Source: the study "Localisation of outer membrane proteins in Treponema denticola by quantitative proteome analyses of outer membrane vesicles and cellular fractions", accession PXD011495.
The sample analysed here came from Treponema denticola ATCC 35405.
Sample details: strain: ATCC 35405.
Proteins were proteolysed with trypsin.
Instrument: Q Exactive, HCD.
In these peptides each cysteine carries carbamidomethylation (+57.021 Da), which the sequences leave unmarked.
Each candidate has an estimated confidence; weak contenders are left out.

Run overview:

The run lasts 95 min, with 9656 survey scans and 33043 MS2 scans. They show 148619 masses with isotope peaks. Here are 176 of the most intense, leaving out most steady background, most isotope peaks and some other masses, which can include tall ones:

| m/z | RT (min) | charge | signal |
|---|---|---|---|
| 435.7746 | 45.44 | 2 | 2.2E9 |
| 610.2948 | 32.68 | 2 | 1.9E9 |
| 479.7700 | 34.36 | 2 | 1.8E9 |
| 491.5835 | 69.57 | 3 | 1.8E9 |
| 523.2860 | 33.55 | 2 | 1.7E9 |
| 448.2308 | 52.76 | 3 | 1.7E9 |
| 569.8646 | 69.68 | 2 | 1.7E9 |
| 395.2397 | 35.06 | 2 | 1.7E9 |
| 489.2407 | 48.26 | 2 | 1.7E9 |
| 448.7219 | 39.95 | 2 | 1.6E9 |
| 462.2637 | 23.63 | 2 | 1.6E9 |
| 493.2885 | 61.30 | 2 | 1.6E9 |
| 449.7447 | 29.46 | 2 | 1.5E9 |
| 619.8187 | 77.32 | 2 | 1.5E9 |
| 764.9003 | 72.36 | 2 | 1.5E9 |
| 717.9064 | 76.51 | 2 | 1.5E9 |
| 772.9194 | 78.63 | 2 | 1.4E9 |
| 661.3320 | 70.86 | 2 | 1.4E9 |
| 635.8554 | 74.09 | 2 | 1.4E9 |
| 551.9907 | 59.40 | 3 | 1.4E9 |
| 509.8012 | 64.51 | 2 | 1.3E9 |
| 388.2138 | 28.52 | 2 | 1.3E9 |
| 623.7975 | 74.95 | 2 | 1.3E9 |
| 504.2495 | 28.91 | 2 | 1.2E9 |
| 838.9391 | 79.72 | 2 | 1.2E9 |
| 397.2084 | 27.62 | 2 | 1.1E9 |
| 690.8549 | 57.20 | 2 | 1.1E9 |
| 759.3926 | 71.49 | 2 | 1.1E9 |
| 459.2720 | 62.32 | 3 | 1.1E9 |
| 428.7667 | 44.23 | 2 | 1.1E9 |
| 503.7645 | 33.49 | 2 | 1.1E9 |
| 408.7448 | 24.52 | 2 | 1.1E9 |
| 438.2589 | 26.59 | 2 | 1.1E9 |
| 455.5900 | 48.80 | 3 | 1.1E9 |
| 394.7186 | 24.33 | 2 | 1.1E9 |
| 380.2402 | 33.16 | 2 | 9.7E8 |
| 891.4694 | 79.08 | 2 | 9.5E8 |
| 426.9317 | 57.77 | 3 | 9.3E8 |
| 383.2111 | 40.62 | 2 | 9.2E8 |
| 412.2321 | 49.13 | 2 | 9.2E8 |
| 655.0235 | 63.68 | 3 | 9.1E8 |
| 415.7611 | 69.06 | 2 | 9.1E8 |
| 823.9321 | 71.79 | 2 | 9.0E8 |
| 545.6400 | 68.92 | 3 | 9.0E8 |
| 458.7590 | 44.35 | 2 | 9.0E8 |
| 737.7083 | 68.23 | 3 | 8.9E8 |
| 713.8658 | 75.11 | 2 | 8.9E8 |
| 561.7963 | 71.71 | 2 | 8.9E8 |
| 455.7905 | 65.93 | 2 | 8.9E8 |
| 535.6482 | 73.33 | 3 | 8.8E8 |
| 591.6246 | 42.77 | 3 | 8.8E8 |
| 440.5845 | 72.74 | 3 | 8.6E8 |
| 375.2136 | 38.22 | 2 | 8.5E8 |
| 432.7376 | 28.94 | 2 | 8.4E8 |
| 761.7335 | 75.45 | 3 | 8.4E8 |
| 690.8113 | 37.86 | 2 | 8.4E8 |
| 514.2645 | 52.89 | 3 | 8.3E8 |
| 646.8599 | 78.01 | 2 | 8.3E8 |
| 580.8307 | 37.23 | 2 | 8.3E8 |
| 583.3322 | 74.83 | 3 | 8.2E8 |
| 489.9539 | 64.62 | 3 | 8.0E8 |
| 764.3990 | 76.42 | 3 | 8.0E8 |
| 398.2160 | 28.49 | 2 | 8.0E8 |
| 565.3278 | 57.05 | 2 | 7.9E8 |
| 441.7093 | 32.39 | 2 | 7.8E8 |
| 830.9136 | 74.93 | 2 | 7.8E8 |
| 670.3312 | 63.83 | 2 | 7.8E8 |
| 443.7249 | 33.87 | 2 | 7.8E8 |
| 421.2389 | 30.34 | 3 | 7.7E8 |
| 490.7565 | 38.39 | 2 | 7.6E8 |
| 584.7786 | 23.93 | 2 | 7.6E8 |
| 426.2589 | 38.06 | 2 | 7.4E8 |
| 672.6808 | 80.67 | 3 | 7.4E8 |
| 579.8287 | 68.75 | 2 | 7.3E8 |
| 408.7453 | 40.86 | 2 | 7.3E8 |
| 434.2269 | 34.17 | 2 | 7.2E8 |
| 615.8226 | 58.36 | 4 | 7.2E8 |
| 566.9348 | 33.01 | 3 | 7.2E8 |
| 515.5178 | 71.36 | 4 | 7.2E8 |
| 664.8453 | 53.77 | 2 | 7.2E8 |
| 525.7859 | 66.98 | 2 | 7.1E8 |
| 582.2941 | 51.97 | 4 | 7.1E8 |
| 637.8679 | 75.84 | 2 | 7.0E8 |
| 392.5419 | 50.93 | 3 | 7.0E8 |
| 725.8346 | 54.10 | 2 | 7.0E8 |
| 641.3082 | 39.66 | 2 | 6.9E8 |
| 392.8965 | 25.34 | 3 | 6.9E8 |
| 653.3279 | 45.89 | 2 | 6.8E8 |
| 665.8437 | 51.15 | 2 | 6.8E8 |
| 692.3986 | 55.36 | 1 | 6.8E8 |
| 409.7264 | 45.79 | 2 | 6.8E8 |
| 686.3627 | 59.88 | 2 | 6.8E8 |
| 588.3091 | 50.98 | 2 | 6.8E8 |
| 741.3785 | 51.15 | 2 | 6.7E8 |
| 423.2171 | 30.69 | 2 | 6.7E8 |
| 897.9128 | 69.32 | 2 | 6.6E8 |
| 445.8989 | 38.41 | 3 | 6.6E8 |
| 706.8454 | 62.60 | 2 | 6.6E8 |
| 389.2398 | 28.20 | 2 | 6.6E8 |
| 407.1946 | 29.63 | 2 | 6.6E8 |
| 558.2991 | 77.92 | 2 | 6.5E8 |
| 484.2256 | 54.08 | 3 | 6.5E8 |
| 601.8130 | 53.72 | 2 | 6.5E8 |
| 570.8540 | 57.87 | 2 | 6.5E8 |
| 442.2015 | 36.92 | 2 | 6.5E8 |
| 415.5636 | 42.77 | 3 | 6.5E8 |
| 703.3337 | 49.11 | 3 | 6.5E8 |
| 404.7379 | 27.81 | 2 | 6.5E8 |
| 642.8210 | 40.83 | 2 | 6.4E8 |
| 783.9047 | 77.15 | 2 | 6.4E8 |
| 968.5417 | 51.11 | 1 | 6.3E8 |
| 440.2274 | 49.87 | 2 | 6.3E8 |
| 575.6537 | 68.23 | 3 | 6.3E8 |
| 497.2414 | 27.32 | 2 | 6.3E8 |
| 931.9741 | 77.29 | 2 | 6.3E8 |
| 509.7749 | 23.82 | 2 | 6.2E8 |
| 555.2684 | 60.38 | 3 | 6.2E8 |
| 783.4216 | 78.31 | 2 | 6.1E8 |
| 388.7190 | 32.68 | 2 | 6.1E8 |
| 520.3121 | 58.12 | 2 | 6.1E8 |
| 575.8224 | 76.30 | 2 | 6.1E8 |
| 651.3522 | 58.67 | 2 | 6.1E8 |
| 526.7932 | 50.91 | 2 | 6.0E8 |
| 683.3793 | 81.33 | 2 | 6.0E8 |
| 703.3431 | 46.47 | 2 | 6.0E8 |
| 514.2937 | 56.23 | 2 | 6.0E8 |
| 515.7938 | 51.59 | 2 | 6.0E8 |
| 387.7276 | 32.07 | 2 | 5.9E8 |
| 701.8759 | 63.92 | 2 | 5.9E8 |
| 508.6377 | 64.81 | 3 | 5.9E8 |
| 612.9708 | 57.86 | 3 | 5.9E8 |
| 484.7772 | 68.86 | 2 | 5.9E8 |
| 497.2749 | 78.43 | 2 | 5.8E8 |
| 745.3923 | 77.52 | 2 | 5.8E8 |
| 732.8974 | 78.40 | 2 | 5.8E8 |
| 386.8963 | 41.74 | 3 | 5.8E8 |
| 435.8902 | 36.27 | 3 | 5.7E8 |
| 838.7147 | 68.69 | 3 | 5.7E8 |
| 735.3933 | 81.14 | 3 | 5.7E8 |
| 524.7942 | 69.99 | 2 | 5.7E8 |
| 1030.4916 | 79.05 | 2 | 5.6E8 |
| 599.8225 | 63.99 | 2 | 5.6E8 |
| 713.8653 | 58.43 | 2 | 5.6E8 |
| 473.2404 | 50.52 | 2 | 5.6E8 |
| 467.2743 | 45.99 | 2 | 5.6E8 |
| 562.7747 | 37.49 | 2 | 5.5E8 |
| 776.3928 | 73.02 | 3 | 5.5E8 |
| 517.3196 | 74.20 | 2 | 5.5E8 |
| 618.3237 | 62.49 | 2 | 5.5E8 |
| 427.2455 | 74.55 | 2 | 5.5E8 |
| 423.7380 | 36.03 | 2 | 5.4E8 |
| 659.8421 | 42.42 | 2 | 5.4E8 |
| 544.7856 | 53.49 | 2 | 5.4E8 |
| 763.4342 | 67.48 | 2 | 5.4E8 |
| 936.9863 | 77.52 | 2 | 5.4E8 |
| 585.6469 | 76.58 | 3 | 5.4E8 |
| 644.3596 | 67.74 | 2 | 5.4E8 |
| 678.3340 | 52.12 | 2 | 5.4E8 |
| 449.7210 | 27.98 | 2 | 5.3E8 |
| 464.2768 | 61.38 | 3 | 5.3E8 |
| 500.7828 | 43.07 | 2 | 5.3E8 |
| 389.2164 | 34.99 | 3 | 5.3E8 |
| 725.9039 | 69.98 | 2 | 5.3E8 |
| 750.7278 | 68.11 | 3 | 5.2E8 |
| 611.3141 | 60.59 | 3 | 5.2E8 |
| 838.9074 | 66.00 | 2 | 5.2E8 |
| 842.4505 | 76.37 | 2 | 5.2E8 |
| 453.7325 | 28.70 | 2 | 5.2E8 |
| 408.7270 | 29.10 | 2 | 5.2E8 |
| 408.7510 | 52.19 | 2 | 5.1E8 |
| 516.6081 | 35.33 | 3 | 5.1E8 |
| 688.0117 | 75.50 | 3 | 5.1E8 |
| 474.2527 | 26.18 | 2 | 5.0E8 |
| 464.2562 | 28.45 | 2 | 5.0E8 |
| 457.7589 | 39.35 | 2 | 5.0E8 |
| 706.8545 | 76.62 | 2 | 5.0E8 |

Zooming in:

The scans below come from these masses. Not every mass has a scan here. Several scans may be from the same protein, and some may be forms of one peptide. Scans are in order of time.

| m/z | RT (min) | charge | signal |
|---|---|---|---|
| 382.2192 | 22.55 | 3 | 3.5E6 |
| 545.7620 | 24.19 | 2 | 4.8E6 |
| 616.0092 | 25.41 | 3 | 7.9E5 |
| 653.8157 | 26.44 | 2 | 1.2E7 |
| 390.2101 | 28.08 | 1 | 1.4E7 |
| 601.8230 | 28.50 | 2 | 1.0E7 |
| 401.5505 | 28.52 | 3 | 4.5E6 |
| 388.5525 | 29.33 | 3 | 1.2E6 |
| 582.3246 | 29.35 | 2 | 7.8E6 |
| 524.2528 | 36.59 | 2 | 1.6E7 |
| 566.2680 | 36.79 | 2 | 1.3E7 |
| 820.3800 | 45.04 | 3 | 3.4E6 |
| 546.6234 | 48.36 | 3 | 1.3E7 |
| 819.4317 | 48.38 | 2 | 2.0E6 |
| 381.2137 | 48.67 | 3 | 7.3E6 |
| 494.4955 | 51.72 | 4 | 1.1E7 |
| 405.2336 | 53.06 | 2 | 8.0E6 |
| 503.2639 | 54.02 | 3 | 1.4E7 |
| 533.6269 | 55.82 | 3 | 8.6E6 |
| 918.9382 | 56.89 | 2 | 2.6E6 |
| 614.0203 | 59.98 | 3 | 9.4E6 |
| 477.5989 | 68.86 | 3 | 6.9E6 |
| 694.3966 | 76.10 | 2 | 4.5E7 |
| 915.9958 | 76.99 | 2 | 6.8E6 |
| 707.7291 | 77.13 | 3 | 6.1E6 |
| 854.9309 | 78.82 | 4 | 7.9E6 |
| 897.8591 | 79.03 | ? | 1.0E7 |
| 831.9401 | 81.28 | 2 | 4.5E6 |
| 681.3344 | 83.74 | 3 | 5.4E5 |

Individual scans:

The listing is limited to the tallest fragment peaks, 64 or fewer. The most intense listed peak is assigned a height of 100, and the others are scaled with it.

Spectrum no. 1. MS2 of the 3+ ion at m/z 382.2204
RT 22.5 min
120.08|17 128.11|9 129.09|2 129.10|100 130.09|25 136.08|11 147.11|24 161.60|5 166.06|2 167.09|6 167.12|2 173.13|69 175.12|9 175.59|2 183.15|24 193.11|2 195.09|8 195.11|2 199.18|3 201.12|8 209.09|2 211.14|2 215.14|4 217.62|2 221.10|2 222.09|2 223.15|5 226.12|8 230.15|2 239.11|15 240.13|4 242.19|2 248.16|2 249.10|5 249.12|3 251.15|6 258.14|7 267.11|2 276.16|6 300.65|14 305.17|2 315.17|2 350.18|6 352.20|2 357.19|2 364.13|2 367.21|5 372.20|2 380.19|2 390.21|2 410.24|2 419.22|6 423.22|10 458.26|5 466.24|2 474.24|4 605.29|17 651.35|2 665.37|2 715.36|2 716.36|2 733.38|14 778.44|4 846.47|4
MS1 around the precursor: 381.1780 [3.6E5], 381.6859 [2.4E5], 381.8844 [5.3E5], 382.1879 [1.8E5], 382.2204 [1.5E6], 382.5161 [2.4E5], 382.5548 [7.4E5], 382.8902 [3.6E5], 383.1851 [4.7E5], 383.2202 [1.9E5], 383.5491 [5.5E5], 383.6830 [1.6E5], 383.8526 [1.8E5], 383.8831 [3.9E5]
Peptide candidates:
  KTHINKFEK	0.99
Ion assignments:
| m/z | ion |
|---|---|
| 120.08 | immonium F |
| 129.10 | y_1-H2O |
| 130.09 | y_1-NH3 |
| 147.11 | y_1 |
| 175.59 | b_3-NH3^2+ |
| 230.15 | b_2 |
| 258.14 | y_2-H2O |
| 276.16 | y_2 |
| 350.18 | b_3-NH3 |
| 352.20 | internal THI |
| 367.21 | b_3 |
| 390.21 | internal NKF |
| 423.22 | y_3 |
| 458.26 | y_7^2+ |
| 466.24 | internal THIN |
| 665.37 | y_5 |
| 778.44 | y_6 |

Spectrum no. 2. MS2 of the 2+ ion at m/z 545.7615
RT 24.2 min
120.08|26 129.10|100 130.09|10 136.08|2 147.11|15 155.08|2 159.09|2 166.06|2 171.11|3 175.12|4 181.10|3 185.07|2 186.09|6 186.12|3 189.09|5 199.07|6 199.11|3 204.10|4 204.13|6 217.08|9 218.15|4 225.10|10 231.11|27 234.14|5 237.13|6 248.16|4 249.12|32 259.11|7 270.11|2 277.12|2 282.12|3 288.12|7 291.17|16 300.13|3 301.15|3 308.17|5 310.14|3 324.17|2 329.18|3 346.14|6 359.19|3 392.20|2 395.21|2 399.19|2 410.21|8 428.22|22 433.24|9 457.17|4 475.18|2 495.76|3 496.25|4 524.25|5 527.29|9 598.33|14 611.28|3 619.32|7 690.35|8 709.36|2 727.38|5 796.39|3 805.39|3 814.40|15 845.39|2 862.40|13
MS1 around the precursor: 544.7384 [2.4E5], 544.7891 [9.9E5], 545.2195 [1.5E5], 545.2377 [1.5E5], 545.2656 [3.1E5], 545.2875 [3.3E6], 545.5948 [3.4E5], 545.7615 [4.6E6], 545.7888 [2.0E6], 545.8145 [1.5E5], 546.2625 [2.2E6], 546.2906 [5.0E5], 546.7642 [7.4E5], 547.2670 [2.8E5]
Peptide candidates:
  EFSEAVHSGK	0.99
Ion assignments:
| m/z | ion |
|---|---|
| 120.08 | immonium F |
| 129.10 | y_1-H2O |
| 130.09 | y_1-NH3 |
| 147.11 | y_1 |
| 186.12 | y_2-H2O |
| 204.13 | y_2 |
| 249.12 | a_2 |
| 259.11 | b_2-H2O |
| 270.11 | internal SEA-H2O |
| 277.12 | b_2 |
| 282.12 | internal HSG |
| 288.12 | internal SEA |
| 291.17 | y_3 |
| 308.17 | internal AVH |
| 324.17 | internal VHS |
| 346.14 | b_3-H2O |
| 395.21 | internal AVHS |
| 399.19 | y_8-NH3^2+ |
| 410.21 | y_4-H2O |
| 428.22 | y_4 |
| 475.18 | b_4-H2O |
| 527.29 | y_5 |
| 598.33 | y_6 |
| 709.36 | y_7-H2O |
| 727.38 | y_7 |
| 796.39 | y_8-H2O |
| 814.40 | y_8 |

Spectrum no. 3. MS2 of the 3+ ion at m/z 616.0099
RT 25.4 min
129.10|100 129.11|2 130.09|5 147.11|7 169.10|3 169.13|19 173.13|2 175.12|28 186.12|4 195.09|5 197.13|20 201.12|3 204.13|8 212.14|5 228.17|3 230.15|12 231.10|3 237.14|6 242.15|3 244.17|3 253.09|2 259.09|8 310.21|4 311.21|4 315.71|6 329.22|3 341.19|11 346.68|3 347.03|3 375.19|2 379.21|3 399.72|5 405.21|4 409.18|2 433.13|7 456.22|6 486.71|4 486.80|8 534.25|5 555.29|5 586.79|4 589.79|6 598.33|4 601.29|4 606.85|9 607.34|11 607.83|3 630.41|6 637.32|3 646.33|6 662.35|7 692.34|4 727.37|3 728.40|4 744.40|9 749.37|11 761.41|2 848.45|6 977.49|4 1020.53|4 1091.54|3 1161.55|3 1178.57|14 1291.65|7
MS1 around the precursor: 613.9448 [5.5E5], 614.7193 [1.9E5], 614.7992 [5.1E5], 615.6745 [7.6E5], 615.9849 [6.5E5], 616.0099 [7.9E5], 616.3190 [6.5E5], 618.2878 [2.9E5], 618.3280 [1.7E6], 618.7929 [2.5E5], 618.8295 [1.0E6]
Peptide candidates: no reliable match
Part of the spectrum fits: TKVHM[Oxidation]NVGTIGHVDHGK [z=3] - y_1 147.11, y_2 204.13, b_2 230.15, b_3 329.22, y_3 341.19, y_4 456.22, y_5 555.29, y_6 692.34, y_7 749.37, y_10 1020.53

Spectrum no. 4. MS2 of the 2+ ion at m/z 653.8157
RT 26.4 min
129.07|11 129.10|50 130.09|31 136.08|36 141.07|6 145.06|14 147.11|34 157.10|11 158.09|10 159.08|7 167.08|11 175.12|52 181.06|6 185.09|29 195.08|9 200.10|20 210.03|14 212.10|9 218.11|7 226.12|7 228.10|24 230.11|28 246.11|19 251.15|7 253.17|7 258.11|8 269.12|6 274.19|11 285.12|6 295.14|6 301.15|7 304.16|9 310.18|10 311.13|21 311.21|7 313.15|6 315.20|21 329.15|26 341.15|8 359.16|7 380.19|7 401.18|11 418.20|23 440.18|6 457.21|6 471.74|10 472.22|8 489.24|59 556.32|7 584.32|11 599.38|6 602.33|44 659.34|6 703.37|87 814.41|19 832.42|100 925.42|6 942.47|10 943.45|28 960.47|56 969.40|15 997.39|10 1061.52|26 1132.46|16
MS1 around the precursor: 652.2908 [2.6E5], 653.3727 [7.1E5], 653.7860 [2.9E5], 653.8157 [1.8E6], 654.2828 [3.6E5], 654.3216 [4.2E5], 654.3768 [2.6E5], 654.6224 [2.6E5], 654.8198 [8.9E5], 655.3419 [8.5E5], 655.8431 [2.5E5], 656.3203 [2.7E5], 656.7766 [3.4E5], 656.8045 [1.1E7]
Peptide candidates:
  SGTTQETLANER	0.99
Ion assignments:
| m/z | ion |
|---|---|
| 141.07 | internal GT-H2O |
| 145.06 | b_2 |
| 158.09 | y_1-NH3 |
| 159.08 | internal GT |
| 175.12 | y_1 |
| 212.10 | internal TQ-H2O |
| 218.11 | a_3 |
| 228.10 | b_3-H2O |
| 230.11 | internal TQ |
| 246.11 | b_3 |
| 258.11 | internal QE |
| 304.16 | y_2 |
| 329.15 | b_4-H2O |
| 341.15 | internal TQE-H2O |
| 359.16 | internal TQE |
| 401.18 | y_3-NH3 |
| 418.20 | y_3 |
| 457.21 | b_5-H2O |
| 471.74 | y_8-H2O^2+ |
| 472.22 | y_4-NH3 |
| 489.24 | y_4 |
| 584.32 | y_5-H2O |
| 602.33 | y_5 |
| 703.37 | y_6 |
| 814.41 | y_7-H2O |
| 832.42 | y_7 |
| 942.47 | y_8-H2O |
| 943.45 | y_8-NH3 |
| 960.47 | y_8 |
| 1061.52 | y_9 |

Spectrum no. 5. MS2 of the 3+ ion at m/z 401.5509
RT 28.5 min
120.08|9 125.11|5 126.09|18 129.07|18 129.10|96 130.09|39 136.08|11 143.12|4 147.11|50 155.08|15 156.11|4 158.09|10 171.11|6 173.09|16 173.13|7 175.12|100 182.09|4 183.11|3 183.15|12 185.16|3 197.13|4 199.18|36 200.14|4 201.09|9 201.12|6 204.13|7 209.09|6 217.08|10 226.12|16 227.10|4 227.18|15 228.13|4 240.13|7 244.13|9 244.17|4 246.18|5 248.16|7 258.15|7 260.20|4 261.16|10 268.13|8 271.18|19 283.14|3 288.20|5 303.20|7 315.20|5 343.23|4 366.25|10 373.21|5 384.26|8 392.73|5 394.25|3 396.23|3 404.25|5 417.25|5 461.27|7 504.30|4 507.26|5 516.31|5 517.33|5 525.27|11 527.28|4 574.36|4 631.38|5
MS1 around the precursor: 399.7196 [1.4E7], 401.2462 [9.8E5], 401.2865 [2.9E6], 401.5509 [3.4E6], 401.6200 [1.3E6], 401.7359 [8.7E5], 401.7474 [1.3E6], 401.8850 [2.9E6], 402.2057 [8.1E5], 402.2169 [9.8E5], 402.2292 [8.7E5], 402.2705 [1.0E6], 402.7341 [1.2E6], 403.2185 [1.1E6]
Peptide candidates:
  GAAEGDKLSLNK	0.90
Ion assignments:
| m/z | ion |
|---|---|
| 129.07 | b_2 |
| 129.10 | y_1-H2O |
| 130.09 | y_1-NH3 |
| 147.11 | y_1 |
| 182.09 | b_3-H2O |
| 244.13 | y_2-NH3 |
| 261.16 | y_2 |
| 461.27 | y_4 |
| 574.36 | y_5 |

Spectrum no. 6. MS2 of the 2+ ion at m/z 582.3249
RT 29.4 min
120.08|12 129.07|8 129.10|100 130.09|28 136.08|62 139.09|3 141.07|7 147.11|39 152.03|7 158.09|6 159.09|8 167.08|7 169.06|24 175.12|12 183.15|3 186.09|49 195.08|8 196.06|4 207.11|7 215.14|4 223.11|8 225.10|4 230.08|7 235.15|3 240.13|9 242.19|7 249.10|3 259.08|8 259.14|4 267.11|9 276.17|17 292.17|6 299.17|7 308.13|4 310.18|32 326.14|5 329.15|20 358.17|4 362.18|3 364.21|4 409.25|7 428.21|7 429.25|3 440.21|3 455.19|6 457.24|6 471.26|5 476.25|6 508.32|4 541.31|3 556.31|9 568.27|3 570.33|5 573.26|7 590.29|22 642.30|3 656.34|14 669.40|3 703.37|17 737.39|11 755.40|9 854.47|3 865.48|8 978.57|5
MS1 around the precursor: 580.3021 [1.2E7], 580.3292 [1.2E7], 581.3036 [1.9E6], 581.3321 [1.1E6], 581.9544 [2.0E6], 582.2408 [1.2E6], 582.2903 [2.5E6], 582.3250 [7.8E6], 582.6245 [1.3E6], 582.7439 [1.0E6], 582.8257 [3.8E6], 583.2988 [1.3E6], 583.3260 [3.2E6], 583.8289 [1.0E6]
Peptide candidates:
  GQLKNDVVYK	0.99
Ion assignments:
| m/z | ion |
|---|---|
| 129.10 | y_1-H2O |
| 130.09 | y_1-NH3 |
| 136.08 | immonium Y |
| 147.11 | y_1 |
| 158.09 | a_2 |
| 169.06 | b_2-NH3 |
| 186.09 | b_2 |
| 230.08 | internal ND |
| 242.19 | internal LK |
| 292.17 | y_2-H2O |
| 299.17 | b_3 |
| 310.18 | y_2 |
| 329.15 | internal NDV |
| 358.17 | internal KND |
| 409.25 | y_3 |
| 428.21 | internal NDVV |
| 457.24 | internal KNDV |
| 471.26 | internal LKND |
| 508.32 | y_4 |
| 541.31 | b_5 |
| 656.34 | b_6 |
| 737.39 | y_6 |
| 755.40 | b_7 |
| 854.47 | b_8 |
| 865.48 | y_7 |
| 978.57 | y_8 |

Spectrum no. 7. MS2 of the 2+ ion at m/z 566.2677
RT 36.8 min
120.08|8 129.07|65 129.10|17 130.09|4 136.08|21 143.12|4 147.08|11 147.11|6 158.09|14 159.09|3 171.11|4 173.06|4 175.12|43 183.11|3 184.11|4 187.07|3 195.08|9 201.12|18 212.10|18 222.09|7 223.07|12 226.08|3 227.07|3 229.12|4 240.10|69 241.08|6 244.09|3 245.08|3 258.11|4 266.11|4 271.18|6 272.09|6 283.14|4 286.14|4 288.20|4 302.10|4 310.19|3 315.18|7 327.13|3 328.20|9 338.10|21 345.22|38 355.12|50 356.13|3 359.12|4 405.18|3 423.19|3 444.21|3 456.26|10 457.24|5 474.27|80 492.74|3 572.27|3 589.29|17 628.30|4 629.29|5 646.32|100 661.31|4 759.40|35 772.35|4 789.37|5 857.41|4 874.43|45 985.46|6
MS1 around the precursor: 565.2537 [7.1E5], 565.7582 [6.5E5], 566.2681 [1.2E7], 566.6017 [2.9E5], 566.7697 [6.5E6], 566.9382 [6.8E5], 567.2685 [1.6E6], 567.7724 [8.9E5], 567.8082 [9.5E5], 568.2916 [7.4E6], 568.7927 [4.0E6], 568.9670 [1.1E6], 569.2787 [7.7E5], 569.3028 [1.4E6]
Peptide candidates:
  EQDLGDEGLR	0.99
Ion assignments:
| m/z | ion |
|---|---|
| 143.12 | internal LG-CO |
| 158.09 | y_1-NH3 |
| 171.11 | internal LG |
| 173.06 | internal GD |
| 175.12 | y_1 |
| 187.07 | internal EG |
| 201.12 | internal DL-CO |
| 227.07 | internal DE-H2O |
| 229.12 | internal DL |
| 240.10 | b_2-H2O |
| 241.08 | b_2-NH3 |
| 244.09 | internal QD |
| 245.08 | internal DE |
| 258.11 | b_2 |
| 271.18 | y_2-NH3 |
| 286.14 | internal DLG |
| 288.20 | y_2 |
| 302.10 | internal GDE |
| 328.20 | y_3-NH3 |
| 345.22 | y_3 |
| 355.12 | b_3-H2O |
| 359.12 | internal GDEG |
| 456.26 | y_4-H2O |
| 457.24 | y_4-NH3 |
| 474.27 | y_4 |
| 492.74 | y_9-H2O^2+ |
| 572.27 | y_5-NH3 |
| 589.29 | y_5 |
| 628.30 | y_6-H2O |
| 629.29 | y_6-NH3 |
| 646.32 | y_6 |
| 759.40 | y_7 |
| 857.41 | y_8-NH3 |
| 874.43 | y_8 |
| 985.46 | y_9-NH3 |

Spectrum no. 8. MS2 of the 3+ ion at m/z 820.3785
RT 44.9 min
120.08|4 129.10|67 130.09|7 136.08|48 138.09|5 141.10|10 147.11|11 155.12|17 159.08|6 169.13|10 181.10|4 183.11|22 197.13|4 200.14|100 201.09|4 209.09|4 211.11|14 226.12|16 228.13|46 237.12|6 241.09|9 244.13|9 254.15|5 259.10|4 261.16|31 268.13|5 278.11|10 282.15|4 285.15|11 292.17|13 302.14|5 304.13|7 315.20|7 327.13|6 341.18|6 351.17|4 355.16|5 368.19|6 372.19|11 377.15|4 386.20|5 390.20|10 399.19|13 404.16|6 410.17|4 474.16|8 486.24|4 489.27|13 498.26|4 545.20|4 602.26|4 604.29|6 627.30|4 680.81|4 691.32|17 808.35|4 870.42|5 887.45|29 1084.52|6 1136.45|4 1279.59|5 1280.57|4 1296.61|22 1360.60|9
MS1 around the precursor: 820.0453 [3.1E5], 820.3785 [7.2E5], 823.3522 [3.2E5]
Peptide candidates: unknown

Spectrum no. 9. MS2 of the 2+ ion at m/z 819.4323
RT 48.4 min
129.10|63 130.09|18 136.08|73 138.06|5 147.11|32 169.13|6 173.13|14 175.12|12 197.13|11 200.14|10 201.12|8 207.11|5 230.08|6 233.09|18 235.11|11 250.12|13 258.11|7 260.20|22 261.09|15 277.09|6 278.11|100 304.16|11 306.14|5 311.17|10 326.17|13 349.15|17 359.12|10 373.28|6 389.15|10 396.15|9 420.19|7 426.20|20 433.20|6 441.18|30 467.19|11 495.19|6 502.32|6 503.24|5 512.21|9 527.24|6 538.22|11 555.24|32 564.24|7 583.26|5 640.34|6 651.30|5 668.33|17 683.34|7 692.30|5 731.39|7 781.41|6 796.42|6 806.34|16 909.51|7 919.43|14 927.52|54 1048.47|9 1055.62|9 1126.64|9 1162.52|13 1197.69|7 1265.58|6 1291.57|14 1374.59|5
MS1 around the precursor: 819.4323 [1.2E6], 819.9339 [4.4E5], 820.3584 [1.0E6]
Peptide candidates:
  YNYAAKPVNDEILK	0.99
Ion assignments:
| m/z | ion |
|---|---|
| 129.10 | y_1-H2O |
| 130.09 | y_1-NH3 |
| 136.08 | immonium Y |
| 147.11 | y_1 |
| 169.13 | internal PV-CO |
| 197.13 | internal PV |
| 200.14 | internal AK |
| 207.11 | internal YA-CO |
| 230.08 | internal ND |
| 235.11 | internal YA |
| 250.12 | a_2 |
| 260.20 | y_2 |
| 261.09 | b_2-NH3 |
| 278.11 | b_2 |
| 306.14 | internal YAA |
| 311.17 | internal PVN |
| 349.15 | internal NYA |
| 359.12 | internal NDE |
| 373.28 | y_3 |
| 420.19 | internal NYAA |
| 426.20 | internal PVND |
| 441.18 | b_3 |
| 495.19 | b_4-NH3 |
| 502.32 | y_4 |
| 512.21 | b_4 |
| 555.24 | internal PVNDE |
| 583.26 | b_5 |
| 668.33 | internal PVNDEI |
| 731.39 | y_6 |
| 909.51 | y_8-H2O |
| 927.52 | y_8 |
| 1055.62 | y_9 |
| 1126.64 | y_10 |
| 1197.69 | y_11 |
| 1265.58 | b_11 |

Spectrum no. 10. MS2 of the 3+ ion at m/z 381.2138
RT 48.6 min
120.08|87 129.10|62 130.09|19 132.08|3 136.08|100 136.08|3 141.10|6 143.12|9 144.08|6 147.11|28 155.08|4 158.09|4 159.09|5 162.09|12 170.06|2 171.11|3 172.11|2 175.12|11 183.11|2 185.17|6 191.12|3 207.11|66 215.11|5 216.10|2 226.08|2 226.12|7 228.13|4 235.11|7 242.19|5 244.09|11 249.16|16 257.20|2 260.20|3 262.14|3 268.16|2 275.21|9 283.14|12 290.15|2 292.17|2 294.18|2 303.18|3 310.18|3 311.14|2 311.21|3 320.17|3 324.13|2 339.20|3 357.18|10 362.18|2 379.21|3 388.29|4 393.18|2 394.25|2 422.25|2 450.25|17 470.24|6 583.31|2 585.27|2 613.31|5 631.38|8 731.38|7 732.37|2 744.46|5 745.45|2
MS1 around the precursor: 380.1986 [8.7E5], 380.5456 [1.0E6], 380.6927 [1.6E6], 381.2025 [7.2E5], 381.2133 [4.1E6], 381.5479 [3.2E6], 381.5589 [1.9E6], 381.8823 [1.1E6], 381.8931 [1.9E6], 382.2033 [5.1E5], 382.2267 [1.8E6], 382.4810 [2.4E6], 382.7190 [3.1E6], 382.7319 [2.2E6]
Peptide candidates:
  SFYLNELKK	0.99
Ion assignments:
| m/z | ion |
|---|---|
| 120.08 | immonium F |
| 129.10 | y_1-H2O |
| 130.09 | y_1-NH3 |
| 136.08 | immonium Y |
| 147.11 | y_1 |
| 207.11 | a_2 |
| 216.10 | internal NE-CO |
| 226.08 | internal NE-H2O |
| 228.13 | internal LN |
| 235.11 | b_2 |
| 242.19 | internal LK |
| 244.09 | internal NE |
| 257.20 | y_2-H2O |
| 275.21 | y_2 |
| 283.14 | internal FY-CO |
| 303.18 | y_7^3+ |
| 311.14 | internal FY |
| 357.18 | internal LNE |
| 388.29 | y_3 |
| 631.38 | y_5 |
| 744.46 | y_6 |

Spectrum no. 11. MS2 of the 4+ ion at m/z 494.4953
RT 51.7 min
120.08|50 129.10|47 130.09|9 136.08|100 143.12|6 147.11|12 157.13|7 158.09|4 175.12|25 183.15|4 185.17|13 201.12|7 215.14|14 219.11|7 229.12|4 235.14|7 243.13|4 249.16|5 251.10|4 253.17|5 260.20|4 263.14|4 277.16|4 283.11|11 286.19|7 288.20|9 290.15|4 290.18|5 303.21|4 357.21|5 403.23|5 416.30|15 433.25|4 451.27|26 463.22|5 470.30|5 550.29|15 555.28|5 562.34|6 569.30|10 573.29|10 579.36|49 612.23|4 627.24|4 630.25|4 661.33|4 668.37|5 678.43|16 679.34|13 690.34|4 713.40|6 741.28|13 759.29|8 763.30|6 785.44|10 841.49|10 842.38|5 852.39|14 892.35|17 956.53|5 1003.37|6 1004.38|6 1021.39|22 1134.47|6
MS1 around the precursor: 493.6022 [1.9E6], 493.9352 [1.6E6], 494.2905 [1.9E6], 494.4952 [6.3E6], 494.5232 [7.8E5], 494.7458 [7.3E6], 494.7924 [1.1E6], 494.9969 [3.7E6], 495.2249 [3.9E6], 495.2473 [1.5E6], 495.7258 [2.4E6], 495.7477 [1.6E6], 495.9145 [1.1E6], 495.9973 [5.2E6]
Peptide candidates:
  IEEDRDNFDYVYLRK	0.99
Ion assignments:
| m/z | ion |
|---|---|
| 120.08 | immonium F |
| 129.10 | y_1-H2O |
| 130.09 | y_1-NH3 |
| 136.08 | immonium Y |
| 147.11 | y_1 |
| 215.14 | a_2 |
| 235.14 | internal YV-CO |
| 243.13 | b_2 |
| 249.16 | internal YL-CO |
| 263.14 | internal YV |
| 277.16 | internal YL |
| 286.19 | y_2-NH3 |
| 290.18 | y_4^2+ |
| 303.21 | y_2 |
| 416.30 | y_3 |
| 562.34 | y_4-NH3 |
| 579.36 | y_4 |
| 678.43 | y_5 |
| 841.49 | y_6 |
| 956.53 | y_7 |
| 1134.47 | b_9 |

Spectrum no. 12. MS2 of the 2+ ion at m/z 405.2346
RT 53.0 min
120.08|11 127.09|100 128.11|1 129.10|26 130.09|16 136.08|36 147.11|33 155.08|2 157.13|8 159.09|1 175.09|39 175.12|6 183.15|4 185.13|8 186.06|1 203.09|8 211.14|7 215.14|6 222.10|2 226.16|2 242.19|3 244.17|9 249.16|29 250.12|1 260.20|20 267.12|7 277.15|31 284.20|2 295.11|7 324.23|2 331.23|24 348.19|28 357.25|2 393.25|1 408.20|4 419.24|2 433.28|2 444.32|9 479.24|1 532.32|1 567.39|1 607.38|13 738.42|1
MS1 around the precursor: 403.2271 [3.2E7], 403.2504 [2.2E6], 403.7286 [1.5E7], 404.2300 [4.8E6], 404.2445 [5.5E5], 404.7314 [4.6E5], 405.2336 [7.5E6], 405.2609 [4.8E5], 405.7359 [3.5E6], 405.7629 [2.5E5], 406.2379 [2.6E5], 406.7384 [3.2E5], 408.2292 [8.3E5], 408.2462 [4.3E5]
Peptide candidates:
  AMYIALK	0.99
Ion assignments:
| m/z | ion |
|---|---|
| 129.10 | y_1-H2O |
| 130.09 | y_1-NH3 |
| 136.08 | immonium Y |
| 147.11 | y_1 |
| 175.09 | a_2 |
| 203.09 | b_2 |
| 242.19 | y_2-H2O |
| 260.20 | y_2 |
| 331.23 | y_3 |
| 348.19 | internal YIA |
| 408.20 | internal MYI |
| 444.32 | y_4 |
| 479.24 | b_4 |
| 607.38 | y_5 |
| 738.42 | y_6 |

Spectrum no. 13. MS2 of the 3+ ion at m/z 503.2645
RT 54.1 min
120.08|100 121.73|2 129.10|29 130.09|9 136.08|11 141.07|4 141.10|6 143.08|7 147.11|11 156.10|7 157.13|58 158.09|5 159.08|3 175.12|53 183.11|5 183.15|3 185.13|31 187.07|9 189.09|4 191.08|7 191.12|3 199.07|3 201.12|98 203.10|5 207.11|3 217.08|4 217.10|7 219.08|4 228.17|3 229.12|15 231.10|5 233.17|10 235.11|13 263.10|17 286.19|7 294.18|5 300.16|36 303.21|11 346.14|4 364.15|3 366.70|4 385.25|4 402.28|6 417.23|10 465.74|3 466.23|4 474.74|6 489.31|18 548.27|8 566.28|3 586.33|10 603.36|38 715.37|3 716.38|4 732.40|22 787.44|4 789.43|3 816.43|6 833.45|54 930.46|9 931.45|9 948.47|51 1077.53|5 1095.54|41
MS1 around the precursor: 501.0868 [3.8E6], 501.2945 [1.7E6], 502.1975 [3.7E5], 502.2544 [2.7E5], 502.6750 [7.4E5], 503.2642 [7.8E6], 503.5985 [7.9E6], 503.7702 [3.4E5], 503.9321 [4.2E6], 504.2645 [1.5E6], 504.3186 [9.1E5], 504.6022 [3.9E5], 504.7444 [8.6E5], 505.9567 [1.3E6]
Peptide candidates:
  LADIFDTENSVKR	0.99
Ion assignments:
| m/z | ion |
|---|---|
| 120.08 | immonium F |
| 157.13 | a_2 |
| 158.09 | y_1-NH3 |
| 159.08 | internal AD-CO |
| 175.12 | y_1 |
| 185.13 | b_2 |
| 187.07 | internal AD |
| 189.09 | internal DT-CO |
| 199.07 | internal DT-H2O |
| 201.12 | internal DI-CO |
| 203.10 | internal TE-CO |
| 217.08 | internal DT |
| 228.17 | internal VK |
| 229.12 | internal DI |
| 231.10 | internal TE |
| 235.11 | internal FD-CO |
| 263.10 | internal FD |
| 286.19 | y_2-NH3 |
| 300.16 | b_3 |
| 303.21 | y_2 |
| 346.14 | internal FDT-H2O |
| 364.15 | internal FDT |
| 366.70 | y_6^2+ |
| 402.28 | y_3 |
| 417.23 | y_7^2+ |
| 465.74 | y_8-H2O^2+ |
| 466.23 | y_8-NH3^2+ |
| 474.74 | y_8^2+ |
| 489.31 | y_4 |
| 548.27 | y_9^2+ |
| 586.33 | y_5-NH3 |
| 603.36 | y_5 |
| 715.37 | y_6-NH3 |
| 732.40 | y_6 |
| 833.45 | y_7 |
| 930.46 | y_8-H2O |
| 931.45 | y_8-NH3 |
| 948.47 | y_8 |
| 1077.53 | y_9-H2O |
| 1095.54 | y_9 |

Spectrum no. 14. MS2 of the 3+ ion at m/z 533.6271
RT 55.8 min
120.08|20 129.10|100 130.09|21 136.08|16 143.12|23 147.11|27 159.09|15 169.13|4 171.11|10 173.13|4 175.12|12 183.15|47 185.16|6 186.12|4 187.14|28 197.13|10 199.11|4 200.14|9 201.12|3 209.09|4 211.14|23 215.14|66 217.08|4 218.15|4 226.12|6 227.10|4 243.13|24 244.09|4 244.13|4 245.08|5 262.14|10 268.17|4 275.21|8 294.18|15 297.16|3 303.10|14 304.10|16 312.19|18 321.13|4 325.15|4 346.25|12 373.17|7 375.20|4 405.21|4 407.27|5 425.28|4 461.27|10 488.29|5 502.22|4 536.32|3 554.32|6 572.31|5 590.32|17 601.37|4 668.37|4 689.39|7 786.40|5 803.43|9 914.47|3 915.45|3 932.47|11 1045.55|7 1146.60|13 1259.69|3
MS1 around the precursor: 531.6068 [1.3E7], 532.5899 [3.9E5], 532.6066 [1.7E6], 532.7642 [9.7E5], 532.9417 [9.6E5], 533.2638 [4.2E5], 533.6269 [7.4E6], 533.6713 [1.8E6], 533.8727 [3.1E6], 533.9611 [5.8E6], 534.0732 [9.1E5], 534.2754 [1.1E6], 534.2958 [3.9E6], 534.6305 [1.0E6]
Peptide candidates:
  IEPLTLENVEDAKK	0.99
Ion assignments:
| m/z | ion |
|---|---|
| 129.10 | y_1-H2O |
| 130.09 | y_1-NH3 |
| 147.11 | y_1 |
| 215.14 | a_2 |
| 243.13 | b_2 |
| 275.21 | y_2 |
| 312.19 | a_3 |
| 346.25 | y_3 |
| 425.28 | internal PLTL |
| 461.27 | y_4 |
| 554.32 | b_5 |
| 572.31 | y_5-H2O |
| 590.32 | y_5 |
| 689.39 | y_6 |
| 786.40 | y_7-NH3 |
| 803.43 | y_7 |
| 914.47 | y_8-H2O |
| 932.47 | y_8 |
| 1045.55 | y_9 |
| 1146.60 | y_10 |
| 1259.69 | y_11 |

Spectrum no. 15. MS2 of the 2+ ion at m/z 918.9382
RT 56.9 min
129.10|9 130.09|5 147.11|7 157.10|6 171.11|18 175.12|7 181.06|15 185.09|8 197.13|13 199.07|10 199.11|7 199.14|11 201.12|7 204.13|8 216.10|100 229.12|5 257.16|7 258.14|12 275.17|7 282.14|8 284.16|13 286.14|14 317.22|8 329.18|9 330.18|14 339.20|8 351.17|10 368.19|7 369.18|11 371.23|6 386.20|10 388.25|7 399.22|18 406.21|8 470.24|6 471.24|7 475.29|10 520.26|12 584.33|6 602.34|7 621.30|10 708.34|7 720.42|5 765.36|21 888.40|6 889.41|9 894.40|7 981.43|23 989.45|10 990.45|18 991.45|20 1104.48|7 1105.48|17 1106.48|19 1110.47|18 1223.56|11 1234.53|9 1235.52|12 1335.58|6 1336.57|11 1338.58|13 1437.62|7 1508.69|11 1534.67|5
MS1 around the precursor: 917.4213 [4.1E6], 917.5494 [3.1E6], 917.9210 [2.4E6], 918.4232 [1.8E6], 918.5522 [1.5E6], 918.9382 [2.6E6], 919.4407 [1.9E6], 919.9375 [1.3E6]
Peptide candidates:
  SQIGLDIESEGSTNMQK	0.99
Ion assignments:
| m/z | ion |
|---|---|
| 129.10 | y_1-H2O |
| 130.09 | y_1-NH3 |
| 147.11 | y_1 |
| 171.11 | internal IG |
| 199.07 | b_2-NH3 |
| 201.12 | internal LD-CO |
| 216.10 | b_2 |
| 229.12 | internal LD |
| 257.16 | y_2-H2O |
| 258.14 | y_2-NH3 |
| 275.17 | y_2 |
| 286.14 | internal GLD |
| 329.18 | b_3 |
| 368.19 | b_4-H2O |
| 369.18 | b_4-NH3 |
| 386.20 | b_4 |
| 406.21 | y_3 |
| 471.24 | internal LDIE |
| 520.26 | y_4 |
| 621.30 | y_5 |
| 708.34 | y_6 |
| 765.36 | y_7 |
| 894.40 | y_8 |
| 981.43 | y_9 |
| 1110.47 | y_10 |
| 1223.56 | y_11 |
| 1338.58 | y_12 |
| 1508.69 | y_14 |
Likely also present: ITSPTTEDTATYFCAR [z=2] - y_1 175.12, b_4 399.22, y_7 888.40, y_8 989.45, y_9 1104.48

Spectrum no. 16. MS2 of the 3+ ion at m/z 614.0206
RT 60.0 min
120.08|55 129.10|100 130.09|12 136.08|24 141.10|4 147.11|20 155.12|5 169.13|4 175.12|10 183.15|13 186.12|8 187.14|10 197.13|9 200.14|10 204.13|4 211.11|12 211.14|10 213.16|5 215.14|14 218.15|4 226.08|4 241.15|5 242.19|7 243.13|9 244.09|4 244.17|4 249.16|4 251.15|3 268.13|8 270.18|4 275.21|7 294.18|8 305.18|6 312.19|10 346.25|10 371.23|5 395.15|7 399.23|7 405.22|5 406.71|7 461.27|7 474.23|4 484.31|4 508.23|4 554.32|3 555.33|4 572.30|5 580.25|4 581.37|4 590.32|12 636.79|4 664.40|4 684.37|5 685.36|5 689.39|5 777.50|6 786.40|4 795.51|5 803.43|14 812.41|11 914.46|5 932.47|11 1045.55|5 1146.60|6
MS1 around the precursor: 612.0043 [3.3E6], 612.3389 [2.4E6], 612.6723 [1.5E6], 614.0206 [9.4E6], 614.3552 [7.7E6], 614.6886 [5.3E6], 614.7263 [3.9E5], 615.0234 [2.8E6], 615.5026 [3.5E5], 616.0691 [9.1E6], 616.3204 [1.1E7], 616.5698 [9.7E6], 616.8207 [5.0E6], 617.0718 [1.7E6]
Against scan 14, this peptide measures about 241.18 Da heavier. Recurring here: that scan's y_3, y_4, y_5, y_6, y_7, y_8, y_9 and y_10. Moved by the same mass: that scan's b_2 to 484.31 (b_4 here), b_5 to 795.51 (b_7 here).
Peptide candidates:
  IKIEPLTLENVEDAKK	0.98
Ion assignments:
| m/z | ion |
|---|---|
| 129.10 | y_1-H2O |
| 130.09 | y_1-NH3 |
| 147.11 | y_1 |
| 169.13 | b_3-H2O^2+ |
| 242.19 | b_2 |
| 275.21 | y_2 |
| 294.18 | internal PLT-H2O |
| 312.19 | internal PLT |
| 346.25 | y_3 |
| 371.23 | internal KIE |
| 461.27 | y_4 |
| 484.31 | b_4 |
| 554.32 | internal PLTLE |
| 572.30 | y_5-H2O |
| 581.37 | b_5 |
| 590.32 | y_5 |
| 689.39 | y_6 |
| 786.40 | y_7-NH3 |
| 795.51 | b_7 |
| 803.43 | y_7 |
| 914.46 | y_8-H2O |
| 932.47 | y_8 |
| 1045.55 | y_9 |
| 1146.60 | y_10 |

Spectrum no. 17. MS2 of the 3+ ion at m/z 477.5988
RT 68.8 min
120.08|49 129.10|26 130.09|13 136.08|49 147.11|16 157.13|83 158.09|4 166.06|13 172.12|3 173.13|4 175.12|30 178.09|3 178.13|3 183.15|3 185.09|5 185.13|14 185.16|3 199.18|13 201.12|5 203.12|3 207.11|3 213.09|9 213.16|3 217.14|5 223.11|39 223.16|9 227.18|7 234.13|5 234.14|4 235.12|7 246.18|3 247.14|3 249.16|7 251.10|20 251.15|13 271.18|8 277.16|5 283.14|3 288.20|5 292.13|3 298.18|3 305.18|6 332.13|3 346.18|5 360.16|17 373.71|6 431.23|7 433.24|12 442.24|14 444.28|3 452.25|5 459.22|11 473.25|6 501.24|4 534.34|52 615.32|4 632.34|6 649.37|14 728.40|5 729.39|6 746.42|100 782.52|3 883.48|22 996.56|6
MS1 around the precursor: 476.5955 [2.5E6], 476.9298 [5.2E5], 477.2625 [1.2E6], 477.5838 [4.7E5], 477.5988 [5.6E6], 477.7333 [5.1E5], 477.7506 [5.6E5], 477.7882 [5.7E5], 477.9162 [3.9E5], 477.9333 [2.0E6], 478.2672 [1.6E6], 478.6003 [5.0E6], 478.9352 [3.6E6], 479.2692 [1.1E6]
Peptide candidates:
  ALSYIHPDFVIR	0.99
Ion assignments:
| m/z | ion |
|---|---|
| 120.08 | immonium F |
| 136.08 | immonium Y |
| 157.13 | a_2 |
| 158.09 | y_1-NH3 |
| 173.13 | internal LS-CO |
| 175.12 | y_1 |
| 185.09 | internal PD-CO |
| 185.13 | b_2 |
| 185.16 | internal VI-CO |
| 201.12 | internal LS |
| 213.09 | internal PD |
| 213.16 | internal VI |
| 223.11 | internal SY-CO |
| 223.16 | internal IH-CO |
| 235.12 | internal HP |
| 247.14 | internal FV |
| 249.16 | internal YI-CO |
| 251.10 | internal SY |
| 251.15 | internal IH |
| 271.18 | y_2-NH3 |
| 277.16 | internal YI |
| 288.20 | y_2 |
| 360.16 | internal PDF |
| 373.71 | y_6^2+ |
| 433.24 | y_7-H2O^2+ |
| 442.24 | y_7^2+ |
| 459.22 | internal PDFV |
| 501.24 | internal SYIH |
| 534.34 | y_4 |
| 615.32 | y_10-NH3^2+ |
| 632.34 | y_5-NH3 |
| 649.37 | y_5 |
| 729.39 | y_6-NH3 |
| 746.42 | y_6 |
| 883.48 | y_7 |
| 996.56 | y_8 |

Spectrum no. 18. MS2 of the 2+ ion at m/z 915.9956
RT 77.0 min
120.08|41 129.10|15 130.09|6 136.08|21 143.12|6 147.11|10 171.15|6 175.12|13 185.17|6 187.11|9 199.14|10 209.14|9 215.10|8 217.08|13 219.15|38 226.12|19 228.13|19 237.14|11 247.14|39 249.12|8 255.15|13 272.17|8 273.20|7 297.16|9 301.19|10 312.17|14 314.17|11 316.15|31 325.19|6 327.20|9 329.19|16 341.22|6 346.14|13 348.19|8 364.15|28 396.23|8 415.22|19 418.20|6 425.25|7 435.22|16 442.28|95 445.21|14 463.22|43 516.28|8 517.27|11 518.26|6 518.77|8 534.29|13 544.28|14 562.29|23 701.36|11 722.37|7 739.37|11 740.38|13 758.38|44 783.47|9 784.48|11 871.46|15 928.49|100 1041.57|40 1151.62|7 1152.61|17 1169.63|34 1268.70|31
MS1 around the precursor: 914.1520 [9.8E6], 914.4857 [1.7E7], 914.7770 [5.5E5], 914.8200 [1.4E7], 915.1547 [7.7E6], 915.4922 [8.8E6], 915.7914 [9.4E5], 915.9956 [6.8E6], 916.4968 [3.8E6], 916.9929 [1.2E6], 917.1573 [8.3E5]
Peptide candidates:
  VFTDVVQIGIGGSDLGPR isolated at M+1	0.99
Ion assignments:
| m/z | ion |
|---|---|
| 120.08 | immonium F |
| 171.15 | internal VV-CO |
| 175.12 | y_1 |
| 187.11 | internal DV-CO |
| 199.14 | internal VV |
| 215.10 | internal DV |
| 217.08 | internal TD |
| 219.15 | a_2 |
| 228.13 | internal VQ |
| 247.14 | b_2 |
| 249.12 | internal FT |
| 255.15 | y_2-NH3 |
| 272.17 | y_2 |
| 312.17 | y_3-NH3 |
| 314.17 | internal DVV |
| 316.15 | internal TDV |
| 327.20 | internal VVQ |
| 329.19 | y_3 |
| 341.22 | internal VQI |
| 346.14 | internal FTD-H2O |
| 348.19 | b_3 |
| 364.15 | internal FTD |
| 415.22 | internal TDVV |
| 425.25 | y_4-NH3 |
| 435.22 | a_4 |
| 442.28 | y_4 |
| 445.21 | b_4-H2O |
| 463.22 | b_4 |
| 534.29 | a_5 |
| 544.28 | b_5-H2O |
| 562.29 | b_5 |
| 701.36 | y_7 |
| 740.38 | y_8-H2O |
| 758.38 | y_8 |
| 871.46 | y_9 |
| 928.49 | y_10 |
| 1041.57 | y_11 |
| 1151.62 | y_12-H2O |
| 1152.61 | y_12-NH3 |
| 1169.63 | y_12 |
| 1268.70 | y_13 |

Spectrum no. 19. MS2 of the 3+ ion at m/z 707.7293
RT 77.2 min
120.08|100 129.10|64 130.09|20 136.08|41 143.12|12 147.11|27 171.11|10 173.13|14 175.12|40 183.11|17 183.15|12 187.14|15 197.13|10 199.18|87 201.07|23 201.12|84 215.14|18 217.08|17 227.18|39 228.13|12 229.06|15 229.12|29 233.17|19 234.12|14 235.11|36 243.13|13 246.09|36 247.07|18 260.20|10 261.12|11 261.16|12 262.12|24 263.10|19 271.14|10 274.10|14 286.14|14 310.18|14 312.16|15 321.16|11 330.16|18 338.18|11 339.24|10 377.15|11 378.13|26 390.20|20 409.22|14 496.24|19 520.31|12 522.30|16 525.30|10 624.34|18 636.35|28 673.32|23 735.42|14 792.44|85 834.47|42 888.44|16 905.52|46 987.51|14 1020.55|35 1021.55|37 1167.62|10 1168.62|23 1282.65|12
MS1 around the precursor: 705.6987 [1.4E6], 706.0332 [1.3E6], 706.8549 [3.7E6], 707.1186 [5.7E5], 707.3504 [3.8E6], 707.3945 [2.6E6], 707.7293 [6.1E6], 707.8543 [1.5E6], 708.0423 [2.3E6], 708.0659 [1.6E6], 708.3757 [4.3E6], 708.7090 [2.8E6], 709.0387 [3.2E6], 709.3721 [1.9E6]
Peptide candidates:
  LIITDIENFNIPIKGEYK isolated at M+1	0.90
Ion assignments:
| m/z | ion |
|---|---|
| 120.08 | immonium F |
| 129.10 | y_1-H2O |
| 130.09 | y_1-NH3 |
| 136.08 | immonium Y |
| 147.11 | y_1 |
| 199.18 | a_2 |
| 227.18 | b_2 |
| 310.18 | y_2 |
| 312.16 | internal ITD-H2O |
| 330.16 | internal ITD |
| 339.24 | internal PIK |
| 496.24 | y_4 |
| 525.30 | internal PIKGE |
| 624.34 | y_5 |
| 834.47 | y_7 |

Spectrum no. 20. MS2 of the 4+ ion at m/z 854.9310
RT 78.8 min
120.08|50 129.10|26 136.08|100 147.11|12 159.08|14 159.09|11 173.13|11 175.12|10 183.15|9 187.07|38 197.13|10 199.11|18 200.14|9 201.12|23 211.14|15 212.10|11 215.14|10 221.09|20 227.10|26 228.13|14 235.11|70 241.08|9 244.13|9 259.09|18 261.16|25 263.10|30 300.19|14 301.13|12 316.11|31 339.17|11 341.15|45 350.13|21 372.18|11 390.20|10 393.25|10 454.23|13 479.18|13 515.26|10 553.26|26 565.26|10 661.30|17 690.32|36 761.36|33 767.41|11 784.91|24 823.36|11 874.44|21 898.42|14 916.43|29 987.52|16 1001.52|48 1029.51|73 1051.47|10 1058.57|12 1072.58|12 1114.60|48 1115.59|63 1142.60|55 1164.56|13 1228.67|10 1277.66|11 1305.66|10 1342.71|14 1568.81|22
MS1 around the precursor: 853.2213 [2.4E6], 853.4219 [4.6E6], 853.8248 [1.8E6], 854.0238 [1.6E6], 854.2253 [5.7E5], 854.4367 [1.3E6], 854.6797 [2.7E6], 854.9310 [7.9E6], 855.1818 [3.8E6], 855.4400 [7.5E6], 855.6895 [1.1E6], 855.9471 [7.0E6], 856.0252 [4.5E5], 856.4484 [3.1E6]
Peptide candidates:
  DFAGNRPASLIYGEELNPENLGALLAHYENK isolated at M+1	0.98
Ion assignments:
| m/z | ion |
|---|---|
| 120.08 | immonium F |
| 129.10 | y_1-H2O |
| 136.08 | immonium Y |
| 147.11 | y_1 |
| 159.08 | internal AS |
| 173.13 | internal SL-CO |
| 187.07 | internal GE |
| 199.11 | internal PE-CO |
| 200.14 | internal LN-CO |
| 201.12 | internal SL |
| 212.10 | internal NP |
| 221.09 | internal YG |
| 227.10 | internal PE |
| 228.13 | internal LN |
| 235.11 | a_2 |
| 241.08 | internal EE-H2O |
| 244.13 | y_2-NH3 |
| 259.09 | internal EE |
| 261.16 | y_2 |
| 263.10 | b_2 |
| 301.13 | internal HY |
| 316.11 | internal GEE |
| 341.15 | internal NPE |
| 350.13 | internal YGE |
| 372.18 | y_6-H2O^2+ |
| 390.20 | y_3 |
| 454.23 | internal ELNP |
| 479.18 | internal YGEE |
| 515.26 | b_10^2+ |
| 553.26 | y_4 |
| 661.30 | b_6 |
| 690.32 | y_5 |
| 761.36 | y_6 |
| 784.91 | y_14^2+ |
| 874.44 | y_7 |
| 898.42 | b_9-H2O |
| 916.43 | b_9 |
| 987.52 | y_8 |
| 1001.52 | a_10 |
| 1029.51 | b_10 |
| 1058.57 | y_9 |
| 1114.60 | a_11 |
| 1115.59 | y_10 |
| 1142.60 | b_11 |
| 1228.67 | y_11 |
| 1277.66 | a_12 |
| 1305.66 | b_12 |
| 1342.71 | y_12 |
| 1568.81 | y_14 |

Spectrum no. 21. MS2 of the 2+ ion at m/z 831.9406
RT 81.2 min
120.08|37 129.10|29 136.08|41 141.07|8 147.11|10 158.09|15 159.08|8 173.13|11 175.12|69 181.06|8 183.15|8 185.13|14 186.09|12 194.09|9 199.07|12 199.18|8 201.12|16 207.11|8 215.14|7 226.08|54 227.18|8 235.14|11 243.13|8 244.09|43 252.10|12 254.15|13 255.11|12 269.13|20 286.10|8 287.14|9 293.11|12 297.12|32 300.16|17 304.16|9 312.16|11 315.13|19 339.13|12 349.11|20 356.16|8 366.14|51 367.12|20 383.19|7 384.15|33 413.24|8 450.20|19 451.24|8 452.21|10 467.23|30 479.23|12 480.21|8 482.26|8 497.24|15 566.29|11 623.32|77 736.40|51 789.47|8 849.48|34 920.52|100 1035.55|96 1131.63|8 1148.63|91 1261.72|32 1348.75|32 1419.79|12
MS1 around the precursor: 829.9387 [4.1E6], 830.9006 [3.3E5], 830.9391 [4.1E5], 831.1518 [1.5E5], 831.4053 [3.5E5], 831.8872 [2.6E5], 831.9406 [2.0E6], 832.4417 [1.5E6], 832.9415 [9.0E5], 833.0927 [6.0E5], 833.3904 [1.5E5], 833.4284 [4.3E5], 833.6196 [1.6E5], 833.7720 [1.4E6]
Peptide candidates:
  ENASLLDALLGVYER	0.99
Ion assignments:
| m/z | ion |
|---|---|
| 136.08 | immonium Y |
| 141.07 | internal AS-H2O |
| 158.09 | y_1-NH3 |
| 159.08 | internal AS |
| 173.13 | internal SL-CO |
| 175.12 | y_1 |
| 185.13 | internal AL |
| 186.09 | internal NA |
| 199.18 | internal LL-CO |
| 201.12 | internal SL |
| 226.08 | b_2-H2O |
| 227.18 | internal LL |
| 244.09 | b_2 |
| 287.14 | a_3 |
| 293.11 | internal YE |
| 297.12 | b_3-H2O |
| 300.16 | internal LDA |
| 304.16 | y_2 |
| 315.13 | b_3 |
| 384.15 | b_4-H2O |
| 413.24 | internal LLDA |
| 450.20 | y_3-NH3 |
| 467.23 | y_3 |
| 497.24 | b_5-H2O |
| 566.29 | y_4 |
| 623.32 | y_5 |
| 736.40 | y_6 |
| 849.48 | y_7 |
| 920.52 | y_8 |
| 1035.55 | y_9 |
| 1148.63 | y_10 |
| 1261.72 | y_11 |
| 1348.75 | y_12 |
| 1419.79 | y_13 |

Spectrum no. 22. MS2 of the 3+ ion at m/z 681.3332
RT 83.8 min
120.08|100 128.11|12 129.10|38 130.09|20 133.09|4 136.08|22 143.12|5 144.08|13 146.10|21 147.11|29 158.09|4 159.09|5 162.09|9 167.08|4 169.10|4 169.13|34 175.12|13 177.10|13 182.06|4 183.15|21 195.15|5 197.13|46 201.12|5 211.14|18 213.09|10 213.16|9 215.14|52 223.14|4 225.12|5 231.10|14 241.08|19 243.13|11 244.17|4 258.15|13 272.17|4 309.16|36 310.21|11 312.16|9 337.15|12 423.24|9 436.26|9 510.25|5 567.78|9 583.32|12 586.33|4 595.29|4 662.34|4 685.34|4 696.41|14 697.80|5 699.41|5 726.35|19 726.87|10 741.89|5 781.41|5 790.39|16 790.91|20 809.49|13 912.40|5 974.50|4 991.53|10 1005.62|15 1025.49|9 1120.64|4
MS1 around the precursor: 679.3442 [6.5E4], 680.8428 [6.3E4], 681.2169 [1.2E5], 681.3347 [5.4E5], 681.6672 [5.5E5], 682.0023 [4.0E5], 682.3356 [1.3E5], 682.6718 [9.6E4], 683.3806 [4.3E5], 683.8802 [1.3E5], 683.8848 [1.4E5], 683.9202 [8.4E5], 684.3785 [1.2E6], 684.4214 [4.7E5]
Peptide candidates: no confident match

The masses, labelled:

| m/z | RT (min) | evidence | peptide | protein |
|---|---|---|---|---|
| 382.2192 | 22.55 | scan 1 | KTHINKFEK | Phosphatidylglycerol lysyltransferase C-terminal domain-containing protein (Q73JA0) |
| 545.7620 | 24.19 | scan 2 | EFSEAVHSGK | pgi |
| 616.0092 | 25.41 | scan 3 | unlabelled | - |
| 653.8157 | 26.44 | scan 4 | SGTTQETLANER | pgi |
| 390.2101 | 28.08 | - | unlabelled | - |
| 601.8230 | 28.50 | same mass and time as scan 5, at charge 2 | GAAEGDKLSLNK | pgi |
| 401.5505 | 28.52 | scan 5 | GAAEGDKLSLNK | pgi |
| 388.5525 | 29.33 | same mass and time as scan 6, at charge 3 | GQLKNDVVYK | pgi |
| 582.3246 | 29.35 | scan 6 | GQLKNDVVYK | pgi |
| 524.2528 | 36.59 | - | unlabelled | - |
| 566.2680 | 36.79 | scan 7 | EQDLGDEGLR | Phosphatidylglycerol lysyltransferase C-terminal domain-containing protein (Q73JA0) |
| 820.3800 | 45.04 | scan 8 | unlabelled | - |
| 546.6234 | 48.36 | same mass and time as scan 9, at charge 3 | YNYAAKPVNDEILK | pgi |
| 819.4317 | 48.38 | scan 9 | YNYAAKPVNDEILK | pgi |
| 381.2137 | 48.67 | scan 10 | SFYLNELKK | pgi |
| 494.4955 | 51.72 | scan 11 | IEEDRDNFDYVYLRK | Phosphatidylglycerol lysyltransferase C-terminal domain-containing protein (Q73JA0) |
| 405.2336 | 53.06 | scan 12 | AMYIALK | pgi |
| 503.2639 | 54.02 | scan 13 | LADIFDTENSVKR | pgi |
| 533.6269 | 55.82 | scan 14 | IEPLTLENVEDAKK | Phosphatidylglycerol lysyltransferase C-terminal domain-containing protein (Q73JA0) |
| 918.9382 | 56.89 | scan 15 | SQIGLDIESEGSTNMQK | pgi |
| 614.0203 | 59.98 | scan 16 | IKIEPLTLENVEDAKK | Phosphatidylglycerol lysyltransferase C-terminal domain-containing protein (Q73JA0) |
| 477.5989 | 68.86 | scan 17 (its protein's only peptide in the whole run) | ALSYIHPDFVIR | NADPH-dependent FMN reductase-like domain-containing protein (Q73NT7) (rests on one peptide) |
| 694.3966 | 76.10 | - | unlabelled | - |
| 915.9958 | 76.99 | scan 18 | VFTDVVQIGIGGSDLGPR isolated at M+1 | pgi |
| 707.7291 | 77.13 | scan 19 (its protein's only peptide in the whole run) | LIITDIENFNIPIKGEYK isolated at M+1 | NADPH-dependent FMN reductase-like domain-containing protein (Q73NT7) (rests on one peptide) |
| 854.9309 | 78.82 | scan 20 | DFAGNRPASLIYGEELNPENLGALLAHYENK isolated at M+1 | pgi |
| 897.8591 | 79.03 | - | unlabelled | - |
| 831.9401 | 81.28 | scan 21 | ENASLLDALLGVYER | pgi |
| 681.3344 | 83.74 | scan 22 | unlabelled | - |

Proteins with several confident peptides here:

- Scans 1, 7, 11, 14 and 16: 5 peptides of Phosphatidylglycerol lysyltransferase C-terminal domain-containing protein (TDE_2675, Q73JA0). These scans cover residues 116-130, 144-152, 157-172 and 268-277 of its 296 residues.
- Scans 2, 4, 5, 6, 9, 10, 12, 13, 15, 18, 20 and 21: 12 peptides of Glucose-6-phosphate isomerase (pgi, Q73K18). These scans cover residues 28-40, 54-67, 106-115, 121-129, 132-141, 149-173, 213-224, 297-308, 312-326, 410-426 and 450-480 of its 525 residues.
- Scans 17 and 19: 2 peptides of NADPH-dependent FMN reductase-like domain-containing protein (TDE_1065, Q73NT7). These scans cover residues 3-20 and 86-97 of its 162 residues.